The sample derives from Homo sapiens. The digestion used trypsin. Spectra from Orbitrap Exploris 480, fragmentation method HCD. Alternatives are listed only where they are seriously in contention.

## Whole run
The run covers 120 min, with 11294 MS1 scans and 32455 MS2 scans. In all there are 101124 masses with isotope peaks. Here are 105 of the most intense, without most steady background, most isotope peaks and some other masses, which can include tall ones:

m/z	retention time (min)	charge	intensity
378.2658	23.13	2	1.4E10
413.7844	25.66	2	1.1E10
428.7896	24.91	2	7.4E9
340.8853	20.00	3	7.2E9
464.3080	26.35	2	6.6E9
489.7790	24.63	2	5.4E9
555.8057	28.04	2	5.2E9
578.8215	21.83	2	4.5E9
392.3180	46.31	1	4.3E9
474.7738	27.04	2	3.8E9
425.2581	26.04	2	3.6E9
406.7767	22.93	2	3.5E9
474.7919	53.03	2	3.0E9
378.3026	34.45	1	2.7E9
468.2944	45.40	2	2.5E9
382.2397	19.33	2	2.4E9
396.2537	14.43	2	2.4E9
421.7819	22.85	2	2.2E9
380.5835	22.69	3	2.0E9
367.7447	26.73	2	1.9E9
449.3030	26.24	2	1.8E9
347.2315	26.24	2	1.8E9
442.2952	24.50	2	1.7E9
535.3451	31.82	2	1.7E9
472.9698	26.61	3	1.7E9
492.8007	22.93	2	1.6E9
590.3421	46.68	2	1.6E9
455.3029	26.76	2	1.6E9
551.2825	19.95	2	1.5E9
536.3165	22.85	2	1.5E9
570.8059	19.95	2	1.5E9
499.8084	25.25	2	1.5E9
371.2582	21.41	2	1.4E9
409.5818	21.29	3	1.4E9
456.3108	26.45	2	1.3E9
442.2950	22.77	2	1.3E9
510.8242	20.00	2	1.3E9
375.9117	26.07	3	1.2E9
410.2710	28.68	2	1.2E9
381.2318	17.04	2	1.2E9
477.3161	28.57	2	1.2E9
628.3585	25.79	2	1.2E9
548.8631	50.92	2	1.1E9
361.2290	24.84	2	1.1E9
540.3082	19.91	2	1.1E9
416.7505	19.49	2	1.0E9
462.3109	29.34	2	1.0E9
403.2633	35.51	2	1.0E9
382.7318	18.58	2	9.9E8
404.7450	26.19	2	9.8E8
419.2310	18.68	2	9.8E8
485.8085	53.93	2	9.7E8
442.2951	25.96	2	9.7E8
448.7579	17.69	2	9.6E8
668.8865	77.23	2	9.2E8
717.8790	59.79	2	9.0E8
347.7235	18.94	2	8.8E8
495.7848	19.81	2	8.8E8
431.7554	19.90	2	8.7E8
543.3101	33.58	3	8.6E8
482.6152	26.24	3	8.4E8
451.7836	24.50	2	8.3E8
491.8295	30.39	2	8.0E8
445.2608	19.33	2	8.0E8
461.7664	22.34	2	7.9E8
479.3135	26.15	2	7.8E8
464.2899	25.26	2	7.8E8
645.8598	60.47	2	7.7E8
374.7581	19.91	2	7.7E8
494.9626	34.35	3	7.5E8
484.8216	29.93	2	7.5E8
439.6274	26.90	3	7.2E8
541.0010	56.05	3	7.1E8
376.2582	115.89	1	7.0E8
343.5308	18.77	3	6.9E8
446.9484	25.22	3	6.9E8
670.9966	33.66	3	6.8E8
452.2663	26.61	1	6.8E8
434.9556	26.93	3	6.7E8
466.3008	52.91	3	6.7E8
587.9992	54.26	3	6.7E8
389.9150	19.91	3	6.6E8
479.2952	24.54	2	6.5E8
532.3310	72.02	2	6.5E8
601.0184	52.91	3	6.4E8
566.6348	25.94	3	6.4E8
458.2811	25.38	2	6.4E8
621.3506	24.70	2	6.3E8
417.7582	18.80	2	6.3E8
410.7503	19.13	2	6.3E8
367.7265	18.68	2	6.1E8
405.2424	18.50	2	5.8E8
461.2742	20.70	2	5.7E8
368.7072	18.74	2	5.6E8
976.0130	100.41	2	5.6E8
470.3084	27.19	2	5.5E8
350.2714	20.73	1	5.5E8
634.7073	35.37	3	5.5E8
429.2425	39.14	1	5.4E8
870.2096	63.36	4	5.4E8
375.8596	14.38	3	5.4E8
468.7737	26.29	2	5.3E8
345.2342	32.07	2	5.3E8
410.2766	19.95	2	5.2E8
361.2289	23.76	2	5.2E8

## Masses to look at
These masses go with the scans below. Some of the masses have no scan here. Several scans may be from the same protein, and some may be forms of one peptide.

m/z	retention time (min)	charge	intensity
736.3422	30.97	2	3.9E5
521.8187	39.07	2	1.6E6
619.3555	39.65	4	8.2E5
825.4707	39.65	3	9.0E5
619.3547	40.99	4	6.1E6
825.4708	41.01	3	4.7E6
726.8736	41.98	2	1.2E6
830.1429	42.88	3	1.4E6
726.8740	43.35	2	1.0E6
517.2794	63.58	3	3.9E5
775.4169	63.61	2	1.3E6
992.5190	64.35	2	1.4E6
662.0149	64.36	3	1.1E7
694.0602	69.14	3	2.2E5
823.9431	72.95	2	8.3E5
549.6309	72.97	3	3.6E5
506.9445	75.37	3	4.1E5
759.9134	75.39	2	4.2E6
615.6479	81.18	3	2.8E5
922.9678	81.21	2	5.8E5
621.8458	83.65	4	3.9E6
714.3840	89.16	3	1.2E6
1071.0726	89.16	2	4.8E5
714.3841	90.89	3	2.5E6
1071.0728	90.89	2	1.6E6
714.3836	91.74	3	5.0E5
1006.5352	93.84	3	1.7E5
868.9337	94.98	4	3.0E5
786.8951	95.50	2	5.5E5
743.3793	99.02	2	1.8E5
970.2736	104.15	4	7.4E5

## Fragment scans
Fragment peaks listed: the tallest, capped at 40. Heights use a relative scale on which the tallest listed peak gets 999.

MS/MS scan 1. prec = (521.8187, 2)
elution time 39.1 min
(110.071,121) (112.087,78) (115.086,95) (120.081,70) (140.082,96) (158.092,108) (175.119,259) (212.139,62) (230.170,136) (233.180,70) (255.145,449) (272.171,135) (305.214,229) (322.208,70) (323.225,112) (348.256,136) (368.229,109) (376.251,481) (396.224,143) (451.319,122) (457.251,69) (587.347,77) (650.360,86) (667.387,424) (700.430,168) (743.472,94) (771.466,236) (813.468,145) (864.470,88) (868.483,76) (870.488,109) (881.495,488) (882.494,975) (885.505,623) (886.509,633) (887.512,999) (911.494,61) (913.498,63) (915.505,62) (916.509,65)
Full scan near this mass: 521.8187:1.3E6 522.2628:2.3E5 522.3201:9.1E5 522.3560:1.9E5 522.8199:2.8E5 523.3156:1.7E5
Annotation: 175.12 -> y1 +R, 272.17 -> y2 +P, 457.25 -> y5 +GGA, 667.39 -> y7 +PL, 376.25 -> b1 +[TMTpro]-A, 700.43 -> b5, 771.47 -> b6 +A, 158.09 -> y1-17, 255.15 -> y2-17, 650.36 -> y7-17, 348.26 -> a1, 743.47 -> a6, 396.22 -> PLGGA internal, 112.09 -> immonium R-17, 305.21 -> whole tag
Peptide matches: {"[TMTpro]-APLGGAPR": "99%"}

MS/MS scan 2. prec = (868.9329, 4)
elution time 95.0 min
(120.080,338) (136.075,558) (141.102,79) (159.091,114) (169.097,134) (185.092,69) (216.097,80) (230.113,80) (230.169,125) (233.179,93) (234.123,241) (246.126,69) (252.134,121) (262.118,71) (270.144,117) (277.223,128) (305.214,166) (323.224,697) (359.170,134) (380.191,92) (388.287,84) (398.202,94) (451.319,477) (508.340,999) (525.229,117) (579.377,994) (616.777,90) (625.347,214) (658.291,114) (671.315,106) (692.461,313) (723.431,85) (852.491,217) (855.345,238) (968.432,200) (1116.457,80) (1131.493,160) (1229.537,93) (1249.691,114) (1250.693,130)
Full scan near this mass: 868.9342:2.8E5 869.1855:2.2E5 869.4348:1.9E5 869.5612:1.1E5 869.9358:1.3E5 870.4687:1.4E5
Annotation: 451.32 -> y1 +K[TMTpro], 508.34 -> y2 +G, 579.38 -> y3 +A, 692.46 -> y4 +L, 852.49 -> y5 +C[Carbamidomethyl], 1249.69 -> y9, 625.35 -> y9^2+, 262.12 -> b2 +NF, 359.17 -> b3 +P, 671.32 -> b6 +PSQ, 1116.46 -> b11, 1229.54 -> b12 +L, 234.12 -> a2, 141.10 -> PA-28 internal, 169.10 -> PA internal, 185.09 -> PS internal, 216.10 -> SQ internal, 230.11 -> TQ internal, 252.13 -> PAT-18 internal, 270.14 -> PAT internal, 398.20 -> PATQ internal, 525.23 -> PPSQD internal, 120.08 -> immonium F, 136.08 -> immonium Y, 305.21 -> whole tag, 1250.69 -> y9 isotope
Peptide matches: {"NFPPSQDASGDLYTTSSQLTLPATQC[Carbamidomethyl]LAGK[TMTpro]": "90%"}

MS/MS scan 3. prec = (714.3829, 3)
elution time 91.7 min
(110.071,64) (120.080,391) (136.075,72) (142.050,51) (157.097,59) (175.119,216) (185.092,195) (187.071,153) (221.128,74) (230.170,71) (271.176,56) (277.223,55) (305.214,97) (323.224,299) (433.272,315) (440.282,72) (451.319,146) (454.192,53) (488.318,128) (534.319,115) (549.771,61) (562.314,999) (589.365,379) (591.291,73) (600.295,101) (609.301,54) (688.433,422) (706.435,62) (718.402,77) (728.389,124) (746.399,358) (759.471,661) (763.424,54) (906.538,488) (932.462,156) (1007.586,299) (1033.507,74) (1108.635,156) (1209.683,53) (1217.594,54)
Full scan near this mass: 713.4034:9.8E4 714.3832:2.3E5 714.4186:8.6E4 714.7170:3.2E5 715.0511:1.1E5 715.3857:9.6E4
Annotation: 175.12 -> y1 +R, 488.32 -> y4 +SIL, 589.37 -> y5 +T, 688.43 -> y6 +V, 759.47 -> y7 +A, 906.54 -> y8 +F, 1007.59 -> y9 +T, 1108.64 -> y10 +T, 1209.68 -> y11 +T, 433.27 -> b1 +[TMTpro]-Q, 562.31 -> b2 +E, 746.40 -> b4 +PS, 932.46 -> b6 +Q[Deamidated]G, 1033.51 -> b7 +T, 271.18 -> y2-17, 728.39 -> b4-18, 1217.59 -> b9-18, 534.32 -> a2, 718.40 -> a4, 157.10 -> PS-28 internal, 185.09 -> PS internal, 187.07 -> Q[Deamidated]G internal, 120.08 -> immonium F, 305.21 -> whole tag
Peptide matches: {"[TMTpro]-QEPSQ[Deamidated]GTTTFAVTSILR": "95%"}

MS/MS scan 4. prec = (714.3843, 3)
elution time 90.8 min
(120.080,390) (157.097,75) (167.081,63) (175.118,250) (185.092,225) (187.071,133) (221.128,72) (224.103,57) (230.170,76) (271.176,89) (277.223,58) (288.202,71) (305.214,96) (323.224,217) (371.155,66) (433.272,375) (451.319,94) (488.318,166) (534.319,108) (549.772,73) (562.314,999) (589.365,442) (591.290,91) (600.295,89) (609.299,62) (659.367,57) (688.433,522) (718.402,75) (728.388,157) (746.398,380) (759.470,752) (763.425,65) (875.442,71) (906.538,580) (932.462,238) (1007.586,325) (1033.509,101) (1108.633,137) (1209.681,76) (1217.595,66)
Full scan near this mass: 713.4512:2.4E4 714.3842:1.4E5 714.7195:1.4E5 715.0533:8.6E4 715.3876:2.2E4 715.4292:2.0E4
The same precursor as scan 3. Shared peaks include that scan's y4, y5, y6, y7, y8, y9, y10 and y11.
Annotation: 175.12 -> y1 +R, 288.20 -> y2 +L, 488.32 -> y4 +SI, 589.37 -> y5 +T, 688.43 -> y6 +V, 759.47 -> y7 +A, 906.54 -> y8 +F, 1007.59 -> y9 +T, 1108.63 -> y10 +T, 1209.68 -> y11 +T, 433.27 -> b1 +[TMTpro]-Q, 562.31 -> b2 +E, 659.37 -> b3 +P, 746.40 -> b4 +S, 875.44 -> b5 +Q[Deamidated], 932.46 -> b6 +G, 1033.51 -> b7 +T, 271.18 -> y2-17, 728.39 -> b4-18, 1217.60 -> b9-18, 534.32 -> a2, 718.40 -> a4, 157.10 -> PS-28 internal, 167.08 -> PS-18 internal, 185.09 -> PS internal, 187.07 -> Q[Deamidated]G internal, 371.16 -> PSQ[Deamidated]G internal, 120.08 -> immonium F, 305.21 -> whole tag
Peptide matches: {"[TMTpro]-QEPSQ[Deamidated]GTTTFAVTSILR": "99%"}

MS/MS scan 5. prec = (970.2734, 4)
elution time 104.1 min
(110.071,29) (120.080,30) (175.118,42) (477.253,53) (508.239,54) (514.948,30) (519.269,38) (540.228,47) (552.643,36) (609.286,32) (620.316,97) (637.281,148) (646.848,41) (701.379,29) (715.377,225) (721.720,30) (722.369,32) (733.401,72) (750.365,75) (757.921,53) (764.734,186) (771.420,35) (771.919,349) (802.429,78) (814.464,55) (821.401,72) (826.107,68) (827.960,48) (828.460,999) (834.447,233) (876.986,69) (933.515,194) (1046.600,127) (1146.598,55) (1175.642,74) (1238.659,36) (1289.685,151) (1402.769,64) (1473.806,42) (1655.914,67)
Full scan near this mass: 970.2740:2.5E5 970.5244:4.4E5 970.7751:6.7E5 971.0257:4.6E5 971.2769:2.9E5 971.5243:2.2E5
Annotation: 175.12 -> y1 +R, 519.27 -> y4 +C[Carbamidomethyl]LA, 620.32 -> y5 +T, 733.40 -> y6 +L, 834.45 -> y7 +T, 933.52 -> y8 +V, 1046.60 -> y9 +L, 1175.64 -> y10 +E, 1289.69 -> y11 +N, 1402.77 -> y12 +L, 1473.81 -> y13 +A, 646.85 -> b9^2+, 715.38 -> b10^2+ +H, 477.25 -> b10^3+, 771.92 -> b11^2+ +L, 514.95 -> b11^3+, 1655.91 -> b12 +L, 828.46 -> b12^2+, 552.64 -> b12^3+, 876.99 -> b13^2+ +P, 721.72 -> b17^3+, 1146.60 -> b18^2+ +E, 764.73 -> b18^3+, 802.43 -> b19^3+ +L, 1238.66 -> b20^2+ +A, 826.11 -> b20^3+, 508.24 -> PPPSE internal, 540.23 -> PPSEE internal, 637.28 -> PPPSEE internal, 110.07 -> immonium H, 120.08 -> immonium F
Peptide matches: {"[TMTpro]-SGNTFRPEVHLLPPPSEELALNELVTLTC[Carbamidomethyl]LAR": "99%"}

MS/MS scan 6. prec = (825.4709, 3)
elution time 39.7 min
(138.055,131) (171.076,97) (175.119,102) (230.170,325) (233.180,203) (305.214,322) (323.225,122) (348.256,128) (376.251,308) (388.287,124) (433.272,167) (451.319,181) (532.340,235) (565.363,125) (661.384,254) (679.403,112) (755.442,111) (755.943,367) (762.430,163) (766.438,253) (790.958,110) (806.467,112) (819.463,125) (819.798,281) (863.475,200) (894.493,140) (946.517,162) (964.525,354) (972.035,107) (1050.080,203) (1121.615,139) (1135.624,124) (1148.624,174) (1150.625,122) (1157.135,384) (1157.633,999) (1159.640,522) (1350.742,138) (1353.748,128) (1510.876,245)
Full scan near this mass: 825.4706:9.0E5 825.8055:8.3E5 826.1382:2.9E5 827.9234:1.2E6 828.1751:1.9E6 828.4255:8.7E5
Annotation: 451.32 -> y1 +K[TMTpro], 565.36 -> y2 +N, 679.40 -> y3 +N, 766.44 -> y4 +S, 894.49 -> y5 +Q, 1510.88 -> y8 +PSK[TMTpro], 755.94 -> y8^2+, 806.47 -> y9^2+ +T, 972.04 -> y12^2+ +ETT, 1050.08 -> y14^2+ +GV, 376.25 -> b1 +[TMTpro]-A, 433.27 -> b2 +G, 532.34 -> b3 +V, 661.38 -> b4 +E, 762.43 -> b5 +T, 863.48 -> b6 +T, 964.53 -> b7 +T, 790.96 -> b10^2+ +PSK[TMTpro], 946.52 -> b7-18, 348.26 -> a1, 819.46 -> p-18^3+, 819.80 -> p-17^3+, 305.21 -> whole tag
Peptide matches: {"[TMTpro]-AGVETTTPSK[TMTpro]QSNNK[TMTpro]": "99%"}

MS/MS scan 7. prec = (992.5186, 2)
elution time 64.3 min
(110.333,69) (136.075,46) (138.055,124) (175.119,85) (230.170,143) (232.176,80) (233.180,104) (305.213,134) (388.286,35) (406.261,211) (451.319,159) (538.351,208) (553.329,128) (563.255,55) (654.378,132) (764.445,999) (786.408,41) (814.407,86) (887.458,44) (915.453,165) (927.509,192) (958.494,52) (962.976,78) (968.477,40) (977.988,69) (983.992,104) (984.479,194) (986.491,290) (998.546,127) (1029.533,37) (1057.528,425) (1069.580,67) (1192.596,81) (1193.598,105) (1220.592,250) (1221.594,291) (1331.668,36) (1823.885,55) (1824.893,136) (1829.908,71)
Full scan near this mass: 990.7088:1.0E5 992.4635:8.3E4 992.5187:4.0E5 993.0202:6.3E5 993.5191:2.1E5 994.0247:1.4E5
Annotation: 451.32 -> y1 +K[TMTpro], 538.35 -> y2 +S, 764.45 -> y4 +PE, 927.51 -> y5 +Y, 998.55 -> y6 +A, 1069.58 -> y7 +A, 406.26 -> b1 +[TMTpro]-T, 553.33 -> b2 +F, 654.38 -> b3 +T, 814.41 -> b4 +C[Carbamidomethyl], 915.45 -> b5 +T, 986.49 -> b6 +A, 1057.53 -> b7 +A, 1220.59 -> b8 +Y, 968.48 -> b6-18, 786.41 -> a4, 887.46 -> a5, 958.49 -> a6, 1029.53 -> a7, 1192.60 -> a8, 136.08 -> immonium Y, 305.21 -> whole tag, 1193.60 -> a8 isotope, 1221.59 -> b8 isotope
Peptide matches: {"[TMTpro]-TFTC[Carbamidomethyl]TAAYPESK[TMTpro]": "99%"}

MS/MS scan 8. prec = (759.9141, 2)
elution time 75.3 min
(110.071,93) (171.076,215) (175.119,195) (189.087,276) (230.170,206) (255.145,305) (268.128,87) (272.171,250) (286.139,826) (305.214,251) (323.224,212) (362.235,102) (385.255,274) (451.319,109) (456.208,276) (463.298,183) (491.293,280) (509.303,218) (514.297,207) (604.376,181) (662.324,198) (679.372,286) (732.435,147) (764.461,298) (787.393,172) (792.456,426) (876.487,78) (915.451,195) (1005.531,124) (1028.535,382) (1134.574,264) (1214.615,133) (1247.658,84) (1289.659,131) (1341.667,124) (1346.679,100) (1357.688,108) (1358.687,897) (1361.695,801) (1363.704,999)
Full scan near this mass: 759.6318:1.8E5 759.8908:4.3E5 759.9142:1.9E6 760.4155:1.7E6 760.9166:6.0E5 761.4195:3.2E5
Annotation: 175.12 -> y1 +R, 272.17 -> y2 +P, 385.26 -> y3 +L, 514.30 -> y4 +E, 787.39 -> y7 +GSQ[Deamidated], 915.45 -> y8 +Q, 1028.54 -> y9 +L, 491.29 -> b1 +[TMTpro]-W, 604.38 -> b2 +L, 732.44 -> b3 +Q, 876.49 -> b5 +GS, 1005.53 -> b6 +Q[Deamidated], 1134.57 -> b7 +E, 1247.66 -> b8 +L, 255.15 -> y2-17, 463.30 -> a1, 305.21 -> whole tag
Peptide matches: {"[TMTpro]-WLQGSQ[Deamidated]ELPR": "99%"}

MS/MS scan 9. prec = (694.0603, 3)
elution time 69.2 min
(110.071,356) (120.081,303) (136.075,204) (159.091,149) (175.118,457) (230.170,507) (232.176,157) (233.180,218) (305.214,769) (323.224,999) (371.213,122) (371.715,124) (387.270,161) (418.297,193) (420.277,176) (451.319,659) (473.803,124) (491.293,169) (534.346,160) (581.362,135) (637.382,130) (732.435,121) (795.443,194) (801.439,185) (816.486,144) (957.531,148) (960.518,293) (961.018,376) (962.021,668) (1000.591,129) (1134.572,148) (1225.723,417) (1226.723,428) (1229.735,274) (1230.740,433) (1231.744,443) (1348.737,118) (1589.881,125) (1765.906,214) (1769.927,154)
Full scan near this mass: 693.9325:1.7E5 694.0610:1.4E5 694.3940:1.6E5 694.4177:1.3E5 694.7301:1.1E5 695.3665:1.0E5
Annotation: 451.32 -> y1 +K[TMTpro], 473.80 -> y5^2+, 1348.74 -> y9, 1589.88 -> y11 +LQ, 795.44 -> y11^2+, 491.29 -> b1 +[TMTpro]-W, 732.44 -> b3 +LQ, 1134.57 -> b7, 816.49 -> y4-17, 159.09 -> immonium W, 305.21 -> whole tag
Peptide matches: {"[TMTpro]-WLQGSQ[Deamidated]ELPREK[TMTpro]": "45%", "none of these": "55%"}

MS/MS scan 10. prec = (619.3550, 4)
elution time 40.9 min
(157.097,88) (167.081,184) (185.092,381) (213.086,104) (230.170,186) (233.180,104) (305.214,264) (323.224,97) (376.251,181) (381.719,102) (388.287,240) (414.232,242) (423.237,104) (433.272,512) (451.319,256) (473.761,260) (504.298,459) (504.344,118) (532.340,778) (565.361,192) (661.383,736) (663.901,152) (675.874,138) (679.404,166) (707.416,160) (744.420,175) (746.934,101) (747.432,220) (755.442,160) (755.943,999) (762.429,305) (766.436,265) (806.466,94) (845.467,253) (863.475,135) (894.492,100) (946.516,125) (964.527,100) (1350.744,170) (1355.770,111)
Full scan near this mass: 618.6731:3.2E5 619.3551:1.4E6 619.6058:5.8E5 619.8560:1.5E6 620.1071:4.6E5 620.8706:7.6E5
Same neutral mass as scan 6, in a different charge state. Recurring here: that scan's b7, y1, y2, y3, y4, y5, y8^2+ and y9^2+.
Annotation: 451.32 -> y1 +K[TMTpro], 565.36 -> y2 +N, 679.40 -> y3 +N, 766.44 -> y4 +S, 894.49 -> y5 +Q, 663.90 -> y6^2+ +K[TMTpro], 707.42 -> y7^2+ +S, 755.94 -> y8^2+ +P, 504.30 -> y8^3+, 806.47 -> y9^2+ +T, 376.25 -> b1 +[TMTpro]-A, 433.27 -> b2 +G, 532.34 -> b3 +V, 661.38 -> b4 +E, 762.43 -> b5 +T, 863.48 -> b6 +T, 964.53 -> b7 +T, 746.93 -> y8-18^2+, 747.43 -> y8-17^2+, 744.42 -> b5-18, 845.47 -> b6-18, 946.52 -> b7-18, 504.34 -> a3, 157.10 -> GV internal, 167.08 -> PS-18 internal, 185.09 -> PS internal, 305.21 -> whole tag
Peptide matches: {"[TMTpro]-AGVETTTPSK[TMTpro]QSNNK[TMTpro]": "99%"}

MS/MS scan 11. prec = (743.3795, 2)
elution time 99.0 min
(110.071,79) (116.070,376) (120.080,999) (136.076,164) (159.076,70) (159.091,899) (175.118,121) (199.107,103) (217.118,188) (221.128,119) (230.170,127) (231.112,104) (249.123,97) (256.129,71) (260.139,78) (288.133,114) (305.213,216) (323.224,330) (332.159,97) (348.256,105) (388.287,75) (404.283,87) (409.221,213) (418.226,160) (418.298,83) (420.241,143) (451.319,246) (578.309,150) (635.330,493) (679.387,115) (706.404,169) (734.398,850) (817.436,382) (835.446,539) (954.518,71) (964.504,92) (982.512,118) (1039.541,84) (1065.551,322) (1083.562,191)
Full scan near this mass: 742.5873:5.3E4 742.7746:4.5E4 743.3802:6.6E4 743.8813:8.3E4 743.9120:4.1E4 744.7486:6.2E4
Annotation: 116.07 -> y1 +P, 217.12 -> y2 +T, 420.24 -> b1 +[TMTpro]-D, 578.31 -> b3 +AS, 635.33 -> b4 +G, 734.40 -> b5 +V, 835.45 -> b6 +T, 982.51 -> b7 +F, 1083.56 -> b8 +T, 199.11 -> y2-18, 817.44 -> b6-18, 964.50 -> b7-18, 1065.55 -> b8-18, 706.40 -> a5, 954.52 -> a7, 159.08 -> AS internal, 221.13 -> TF-28 internal, 231.11 -> TF-18 internal, 249.12 -> TF internal, 260.14 -> TW-28 internal, 288.13 -> TW internal, 120.08 -> immonium F, 159.09 -> immonium W, 305.21 -> whole tag
Peptide matches: {"[TMTpro]-DASGVTFTWTP": "99%"}

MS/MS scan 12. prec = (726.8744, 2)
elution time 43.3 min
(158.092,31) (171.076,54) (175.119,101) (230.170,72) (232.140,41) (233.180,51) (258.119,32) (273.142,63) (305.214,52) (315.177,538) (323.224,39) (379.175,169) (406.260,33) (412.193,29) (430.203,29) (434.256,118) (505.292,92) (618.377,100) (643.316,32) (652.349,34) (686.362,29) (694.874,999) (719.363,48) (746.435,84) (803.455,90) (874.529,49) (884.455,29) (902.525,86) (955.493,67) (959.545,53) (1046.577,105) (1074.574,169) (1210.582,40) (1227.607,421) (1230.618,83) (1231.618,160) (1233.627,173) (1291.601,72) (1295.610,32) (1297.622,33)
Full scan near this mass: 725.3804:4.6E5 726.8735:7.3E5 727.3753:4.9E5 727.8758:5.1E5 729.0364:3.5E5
Annotation: 175.12 -> y1 +R, 232.14 -> y2 +G, 379.18 -> y3 +M[Oxidation], 434.26 -> b1 +[TMTpro]-E, 505.29 -> b2 +A, 618.38 -> b3 +L, 746.44 -> b4 +Q, 803.46 -> b5 +G, 902.53 -> b6 +V, 959.55 -> b7 +G, 1074.57 -> b8 +D, 158.09 -> y1-17, 315.18 -> y3-64, 430.20 -> y4-64, 643.32 -> y7-64, 884.46 -> y9-64, 955.49 -> y10-64, 406.26 -> a1, 874.53 -> a6, 1046.58 -> a8, 694.87 -> p-64^2+, 305.21 -> whole tag
Peptide matches: {"[TMTpro]-EALQGVGDM[Oxidation]GR": "99%"}

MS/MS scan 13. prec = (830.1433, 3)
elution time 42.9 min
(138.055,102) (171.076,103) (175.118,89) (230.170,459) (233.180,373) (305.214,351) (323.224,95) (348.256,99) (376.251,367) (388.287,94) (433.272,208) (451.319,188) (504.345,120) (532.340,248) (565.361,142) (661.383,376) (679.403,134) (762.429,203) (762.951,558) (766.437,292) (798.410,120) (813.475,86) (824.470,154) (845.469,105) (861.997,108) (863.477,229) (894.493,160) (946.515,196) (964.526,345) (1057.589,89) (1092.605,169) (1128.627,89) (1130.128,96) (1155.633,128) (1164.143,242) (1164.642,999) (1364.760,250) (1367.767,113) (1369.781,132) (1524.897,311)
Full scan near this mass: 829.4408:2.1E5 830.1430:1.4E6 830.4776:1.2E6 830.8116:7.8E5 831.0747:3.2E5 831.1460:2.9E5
Annotation: -
Peptide matches: no peptide assigned

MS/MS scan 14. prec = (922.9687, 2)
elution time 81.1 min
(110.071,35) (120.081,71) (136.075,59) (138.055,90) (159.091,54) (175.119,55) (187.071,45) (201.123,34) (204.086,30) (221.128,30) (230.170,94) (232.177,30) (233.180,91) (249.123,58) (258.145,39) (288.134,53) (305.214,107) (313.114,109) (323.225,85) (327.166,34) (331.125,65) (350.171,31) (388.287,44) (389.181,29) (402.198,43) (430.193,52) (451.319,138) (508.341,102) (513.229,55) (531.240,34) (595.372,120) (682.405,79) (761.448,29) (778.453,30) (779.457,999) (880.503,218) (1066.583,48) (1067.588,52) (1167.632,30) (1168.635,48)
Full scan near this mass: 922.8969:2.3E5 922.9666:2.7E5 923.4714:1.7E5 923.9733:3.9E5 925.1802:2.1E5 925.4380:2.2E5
Annotation: 451.32 -> y1 +K[TMTpro], 508.34 -> y2 +G, 595.37 -> y3 +S, 682.41 -> y4 +S, 779.46 -> y5 +P, 880.50 -> y6 +T, 1066.58 -> y7 +W, 1167.63 -> y8 +T, 187.07 -> b2 +DA, 331.13 -> b4 +SG, 430.19 -> b5 +V, 531.24 -> b6 +T, 761.45 -> y5-18, 313.11 -> b4-18, 513.23 -> b6-18, 402.20 -> a5, 201.12 -> VT internal, 221.13 -> TF-28 internal, 249.12 -> TF internal, 258.15 -> GVT internal, 288.13 -> TW internal, 350.17 -> TFT internal, 389.18 -> TWT internal, 120.08 -> immonium F, 159.09 -> immonium W, 305.21 -> whole tag, 1067.59 -> y7 isotope
Peptide matches: {"DASGVTFTWTPSSGK[TMTpro]": "99%"}

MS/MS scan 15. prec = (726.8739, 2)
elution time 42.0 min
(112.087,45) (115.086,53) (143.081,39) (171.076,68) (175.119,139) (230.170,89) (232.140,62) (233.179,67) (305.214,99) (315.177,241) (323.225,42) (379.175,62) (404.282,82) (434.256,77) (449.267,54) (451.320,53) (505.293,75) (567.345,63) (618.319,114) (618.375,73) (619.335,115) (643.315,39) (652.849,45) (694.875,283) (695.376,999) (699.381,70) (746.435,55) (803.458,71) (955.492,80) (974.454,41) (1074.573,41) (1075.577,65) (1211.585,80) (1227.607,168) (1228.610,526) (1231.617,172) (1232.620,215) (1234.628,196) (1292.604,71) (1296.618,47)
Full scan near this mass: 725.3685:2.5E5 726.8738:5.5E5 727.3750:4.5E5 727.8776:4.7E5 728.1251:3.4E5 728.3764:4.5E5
The same precursor as scan 12. The peaks in common include scan 12's b2, b3, b4, b5, b8, y1, y2 and y3.
Annotation: 175.12 -> y1 +R, 232.14 -> y2 +G, 379.18 -> y3 +M[Oxidation], 434.26 -> b1 +[TMTpro]-E, 505.29 -> b2 +A, 618.38 -> b3 +L, 746.44 -> b4 +Q, 803.46 -> b5 +G, 1074.57 -> b8 +VGD, 315.18 -> y3-64, 643.32 -> y7-64, 955.49 -> y10-64, 694.88 -> p-64^2+, 112.09 -> immonium R-17, 305.21 -> whole tag
Peptide matches: {"[TMTpro]-EALQGVGDM[Oxidation]GR": "90%"}

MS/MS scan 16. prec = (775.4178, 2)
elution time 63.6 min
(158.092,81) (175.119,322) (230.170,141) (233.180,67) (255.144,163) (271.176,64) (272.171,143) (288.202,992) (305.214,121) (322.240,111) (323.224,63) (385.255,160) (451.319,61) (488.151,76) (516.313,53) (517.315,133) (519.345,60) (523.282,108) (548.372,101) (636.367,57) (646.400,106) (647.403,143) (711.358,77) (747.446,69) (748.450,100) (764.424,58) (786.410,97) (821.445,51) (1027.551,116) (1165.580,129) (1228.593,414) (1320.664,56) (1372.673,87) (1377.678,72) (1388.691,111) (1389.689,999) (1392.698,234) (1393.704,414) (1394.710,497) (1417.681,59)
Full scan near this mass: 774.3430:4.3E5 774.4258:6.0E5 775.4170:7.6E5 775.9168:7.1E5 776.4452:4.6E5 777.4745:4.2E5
Against scan 8, this peptide measures about 31.01 Da heavier. The peaks in common include scan 8's y1, y2 and y3. Shifted by that mass: that scan's b7 to 1165.58.
Annotation: 175.12 -> y1 +R, 272.17 -> y2 +P, 385.26 -> y3 +L, 786.41 -> y7, 1027.55 -> y9 +LQ, 523.28 -> b1 +[TMTpro]-W[Dioxidation], 636.37 -> b2 +L, 764.42 -> b3 +Q, 821.45 -> b4 +G, 1165.58 -> b7 +SQE, 158.09 -> y1-17, 255.14 -> y2-17, 305.21 -> whole tag
Peptide matches: {"[TMTpro]-W[Dioxidation]LQGSQELPR": "90%"}

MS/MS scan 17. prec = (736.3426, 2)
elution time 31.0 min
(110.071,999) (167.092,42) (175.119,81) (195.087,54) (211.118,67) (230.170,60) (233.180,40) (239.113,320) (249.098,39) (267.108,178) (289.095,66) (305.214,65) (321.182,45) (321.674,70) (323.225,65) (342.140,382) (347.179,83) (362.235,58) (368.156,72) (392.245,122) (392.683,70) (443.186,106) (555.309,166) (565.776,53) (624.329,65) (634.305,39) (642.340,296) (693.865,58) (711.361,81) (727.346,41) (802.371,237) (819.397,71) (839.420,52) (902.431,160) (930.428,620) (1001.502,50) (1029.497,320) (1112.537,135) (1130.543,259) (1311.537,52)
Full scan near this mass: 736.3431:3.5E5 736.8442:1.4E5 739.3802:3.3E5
Annotation: 342.14 -> y3 +HEG, 443.19 -> y4 +T, 392.25 -> b1 +[TMTpro]-S, 555.31 -> b2 +Y, 642.34 -> b3 +S, 802.37 -> b4 +C[Carbamidomethyl], 930.43 -> b5 +Q, 1029.50 -> b6 +V, 1130.54 -> b7 +T, 634.31 -> b8^2+ +H, 624.33 -> b3-18, 1112.54 -> b7-18, 902.43 -> a5, 1001.50 -> a6, 211.12 -> TH-28 internal, 239.11 -> TH internal, 249.10 -> HE-18 internal, 267.11 -> HE internal, 289.10 -> C[Carbamidomethyl]Q internal, 368.16 -> THE internal, 110.07 -> immonium H, 305.21 -> whole tag
Peptide matches: {"[TMTpro]-SYSC[Carbamidomethyl]QVTHEG": "99%"}

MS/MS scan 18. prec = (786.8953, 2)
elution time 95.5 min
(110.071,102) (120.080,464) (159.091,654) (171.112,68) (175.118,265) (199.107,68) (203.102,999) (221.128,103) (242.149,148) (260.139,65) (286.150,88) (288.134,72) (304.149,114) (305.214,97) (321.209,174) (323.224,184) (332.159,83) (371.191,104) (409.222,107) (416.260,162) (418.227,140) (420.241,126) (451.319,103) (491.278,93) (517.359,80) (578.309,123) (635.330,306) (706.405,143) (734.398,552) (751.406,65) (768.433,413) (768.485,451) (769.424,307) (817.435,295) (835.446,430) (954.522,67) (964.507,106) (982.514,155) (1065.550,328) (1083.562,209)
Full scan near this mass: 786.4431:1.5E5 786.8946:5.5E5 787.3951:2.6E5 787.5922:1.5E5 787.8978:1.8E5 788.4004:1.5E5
Compared with scan 11, this peptide measures about 87.03 Da heavier. Shared peaks include scan 11's b1, b3, b4, b5, b6, b7 and b8. Moved by the same mass: that scan's y1 to 203.10 (y2 here), y2 to 304.15 (y3 here).
Annotation: 203.10 -> y2 +PS, 304.15 -> y3 +T, 420.24 -> b1 +[TMTpro]-D, 491.28 -> b2 +A, 578.31 -> b3 +S, 635.33 -> b4 +G, 734.40 -> b5 +V, 835.45 -> b6 +T, 982.51 -> b7 +F, 1083.56 -> b8 +T, 817.44 -> b6-18, 964.51 -> b7-18, 1065.55 -> b8-18, 706.41 -> a5, 954.52 -> a7, 171.11 -> TP-28 internal, 199.11 -> TP internal, 260.14 -> TW-28 internal, 288.13 -> TW internal, 120.08 -> immonium F, 159.09 -> immonium W, 305.21 -> whole tag
Peptide matches: {"[TMTpro]-DASGVTFTWTPS": "99%"}

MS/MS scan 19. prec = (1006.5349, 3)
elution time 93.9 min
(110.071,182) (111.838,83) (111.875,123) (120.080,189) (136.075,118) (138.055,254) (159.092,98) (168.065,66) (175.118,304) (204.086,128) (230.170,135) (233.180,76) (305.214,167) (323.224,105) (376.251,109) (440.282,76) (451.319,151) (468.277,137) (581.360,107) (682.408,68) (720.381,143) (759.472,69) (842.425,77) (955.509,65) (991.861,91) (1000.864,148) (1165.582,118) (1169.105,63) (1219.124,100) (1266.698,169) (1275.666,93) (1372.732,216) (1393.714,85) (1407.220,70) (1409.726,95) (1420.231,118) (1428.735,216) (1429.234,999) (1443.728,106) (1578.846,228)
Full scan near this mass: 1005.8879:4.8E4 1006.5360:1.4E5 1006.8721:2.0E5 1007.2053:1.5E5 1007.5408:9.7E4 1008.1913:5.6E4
Annotation: 175.12 -> y1 +R, 759.47 -> y7, 1266.70 -> y12, 1578.85 -> y15 +PSQ, 1219.12 -> y22^2+, 1275.67 -> y23^2+ +L, 468.28 -> b1 +[TMTpro]-Y, 581.36 -> b2 +L, 682.41 -> b3 +T, 720.38 -> b9^2+, 1165.58 -> b18^2+, 440.28 -> a1, 1000.86 -> p-17^3+, 120.08 -> immonium F, 136.08 -> immonium Y, 159.09 -> immonium W, 305.21 -> whole tag
Peptide matches: {"[TMTpro]-YLTWASRQEPSQGTTTFAVTSILR": "90%"}

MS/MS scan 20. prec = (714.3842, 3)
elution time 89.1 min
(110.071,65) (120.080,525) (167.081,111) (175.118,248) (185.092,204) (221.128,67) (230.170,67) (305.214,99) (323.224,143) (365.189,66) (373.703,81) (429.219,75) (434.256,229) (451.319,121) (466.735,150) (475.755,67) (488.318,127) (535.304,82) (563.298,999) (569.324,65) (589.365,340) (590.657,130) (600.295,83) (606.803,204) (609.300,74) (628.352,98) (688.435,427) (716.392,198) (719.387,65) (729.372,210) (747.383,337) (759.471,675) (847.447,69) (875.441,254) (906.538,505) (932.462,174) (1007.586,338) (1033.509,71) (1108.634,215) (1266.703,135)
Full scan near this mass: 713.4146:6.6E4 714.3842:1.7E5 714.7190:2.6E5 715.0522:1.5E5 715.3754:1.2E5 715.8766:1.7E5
The same precursor as scan 4, but 2 min earlier. A modification may sit on another residue here, which would move the fragments between the two sites. The peaks in common include scan 4's y1, y4, y5, y6, y7, y8, y9 and y10.
Annotation: 175.12 -> y1 +R, 488.32 -> y4 +SIL, 589.37 -> y5 +T, 688.44 -> y6 +V, 759.47 -> y7 +A, 906.54 -> y8 +F, 1007.59 -> y9 +T, 1108.63 -> y10 +T, 1266.70 -> y12 +GT, 434.26 -> b1 +[TMTpro]-Q[Deamidated], 563.30 -> b2 +E, 747.38 -> b4 +PS, 875.44 -> b5 +Q, 932.46 -> b6 +G, 1033.51 -> b7 +T, 729.37 -> b4-18, 535.30 -> a2, 719.39 -> a4, 847.45 -> a5, 167.08 -> PS-18 internal, 185.09 -> PS internal, 120.08 -> immonium F, 305.21 -> whole tag
Peptide matches: {"[TMTpro]-Q[Deamidated]EPSQGTTTFAVTSILR": "99%"}

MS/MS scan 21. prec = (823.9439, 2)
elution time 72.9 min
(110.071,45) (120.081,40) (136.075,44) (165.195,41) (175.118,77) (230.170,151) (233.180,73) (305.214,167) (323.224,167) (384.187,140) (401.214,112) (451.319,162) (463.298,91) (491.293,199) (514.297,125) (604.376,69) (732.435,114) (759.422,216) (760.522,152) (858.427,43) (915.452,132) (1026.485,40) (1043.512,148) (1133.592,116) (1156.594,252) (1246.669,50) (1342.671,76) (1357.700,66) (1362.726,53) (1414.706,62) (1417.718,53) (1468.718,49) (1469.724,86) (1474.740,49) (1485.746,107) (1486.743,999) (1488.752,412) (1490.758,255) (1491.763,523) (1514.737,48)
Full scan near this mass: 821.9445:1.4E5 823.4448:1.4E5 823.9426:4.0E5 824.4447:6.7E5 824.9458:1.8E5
Relative to scan 8, this peptide measures about 128.06 Da heavier. The peaks in common include scan 8's b1, b2 and b3. Shifted by that mass: that scan's b6 to 1133.59 (b7 here), y7 to 915.45 (y8 here), y8 to 1043.51 (y9 here), y9 to 1156.59 (y10 here).
Annotation: 401.21 -> y3 +PRE, 514.30 -> y4 +L, 858.43 -> y7 +SQE, 915.45 -> y8 +G, 1043.51 -> y9 +Q, 1156.59 -> y10 +L, 491.29 -> b1 +[TMTpro]-W, 604.38 -> b2 +L, 732.44 -> b3 +Q, 1133.59 -> b7, 1246.67 -> b8 +L, 384.19 -> y3-17, 1026.49 -> y9-17, 463.30 -> a1, 305.21 -> whole tag
Peptide matches: {"[TMTpro]-WLQGSQELPRE": "99%"}

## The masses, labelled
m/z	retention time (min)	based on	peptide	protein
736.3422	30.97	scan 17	[TMTpro]-SYSC[Carbamidomethyl]QVTHEG	IGLC2 (or a close relative)
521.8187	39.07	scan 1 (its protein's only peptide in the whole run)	[TMTpro]-APLGGAPR	PMVK (rests on one peptide)
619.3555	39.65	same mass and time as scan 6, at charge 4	[TMTpro]-AGVETTTPSK[TMTpro]QSNNK[TMTpro]	IGLC2 (or a close relative)
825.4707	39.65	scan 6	[TMTpro]-AGVETTTPSK[TMTpro]QSNNK[TMTpro]	IGLC2 (or a close relative)
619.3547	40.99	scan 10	[TMTpro]-AGVETTTPSK[TMTpro]QSNNK[TMTpro]	IGLC2 (or a close relative)
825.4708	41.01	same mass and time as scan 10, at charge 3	[TMTpro]-AGVETTTPSK[TMTpro]QSNNK[TMTpro]	IGLC2 (or a close relative)
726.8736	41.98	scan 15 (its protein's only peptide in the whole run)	[TMTpro]-EALQGVGDM[Oxidation]GR	SAA4 (rests on one peptide)
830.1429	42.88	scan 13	no label	-
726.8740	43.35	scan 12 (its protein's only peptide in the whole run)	[TMTpro]-EALQGVGDM[Oxidation]GR	SAA4 (rests on one peptide)
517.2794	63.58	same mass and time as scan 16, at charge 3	[TMTpro]-W[Dioxidation]LQGSQELPR	IGHA1 (or a close relative)
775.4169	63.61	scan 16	[TMTpro]-W[Dioxidation]LQGSQELPR	IGHA1 (or a close relative)
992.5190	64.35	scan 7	[TMTpro]-TFTC[Carbamidomethyl]TAAYPESK[TMTpro]	IGHA1
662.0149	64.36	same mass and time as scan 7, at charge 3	[TMTpro]-TFTC[Carbamidomethyl]TAAYPESK[TMTpro]	IGHA1
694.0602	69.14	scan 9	[TMTpro]-WLQGSQ[Deamidated]ELPREK[TMTpro] (only a guess)	IGHA1 (or a close relative), if the peptide is right
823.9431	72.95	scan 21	[TMTpro]-WLQGSQELPRE	IGHA1 (or a close relative)
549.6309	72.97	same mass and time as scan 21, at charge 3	[TMTpro]-WLQGSQELPRE	IGHA1 (or a close relative)
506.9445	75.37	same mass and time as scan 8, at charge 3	[TMTpro]-WLQGSQ[Deamidated]ELPR	IGHA1 (or a close relative)
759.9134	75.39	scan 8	[TMTpro]-WLQGSQ[Deamidated]ELPR	IGHA1 (or a close relative)
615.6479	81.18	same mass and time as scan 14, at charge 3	DASGVTFTWTPSSGK[TMTpro]	IGHA1
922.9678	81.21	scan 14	DASGVTFTWTPSSGK[TMTpro]	IGHA1
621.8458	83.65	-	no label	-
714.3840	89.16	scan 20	[TMTpro]-Q[Deamidated]EPSQGTTTFAVTSILR	IGHA1
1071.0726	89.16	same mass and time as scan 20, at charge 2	[TMTpro]-Q[Deamidated]EPSQGTTTFAVTSILR	IGHA1
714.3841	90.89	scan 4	[TMTpro]-QEPSQ[Deamidated]GTTTFAVTSILR	IGHA1
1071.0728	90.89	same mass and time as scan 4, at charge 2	[TMTpro]-QEPSQ[Deamidated]GTTTFAVTSILR	IGHA1
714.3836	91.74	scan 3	[TMTpro]-QEPSQ[Deamidated]GTTTFAVTSILR	IGHA1
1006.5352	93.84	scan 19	[TMTpro]-YLTWASRQEPSQGTTTFAVTSILR	IGHA1
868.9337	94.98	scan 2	NFPPSQDASGDLYTTSSQLTLPATQC[Carbamidomethyl]LAGK[TMTpro]	IGHA1
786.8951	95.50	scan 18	[TMTpro]-DASGVTFTWTPS	IGHA1
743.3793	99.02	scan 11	[TMTpro]-DASGVTFTWTP	IGHA1
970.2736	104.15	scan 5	[TMTpro]-SGNTFRPEVHLLPPPSEELALNELVTLTC[Carbamidomethyl]LAR	IGHA1 (or a close relative)

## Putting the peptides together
- Scans 2, 3, 4, 5, 7, 8, 11, 14, 16, 18, 19, 20 and 21: 10 peptides of Immunoglobulin heavy constant alpha 1 (IGHA1, P01876). These scans cover residues 52-81, 154-168, 201-212, 222-253, 264-274 and 276-299 of its 398 residues. 3 of the peptides could also come from a close relative. Scan 9 may belong here too.
- Scans 6, 10 and 17: 2 peptides of Immunoglobulin lambda constant 2 (IGLC2, P0DOY2). These scans cover residues 51-65 and 84-93 of its 106 residues. Each could also come from a close relative.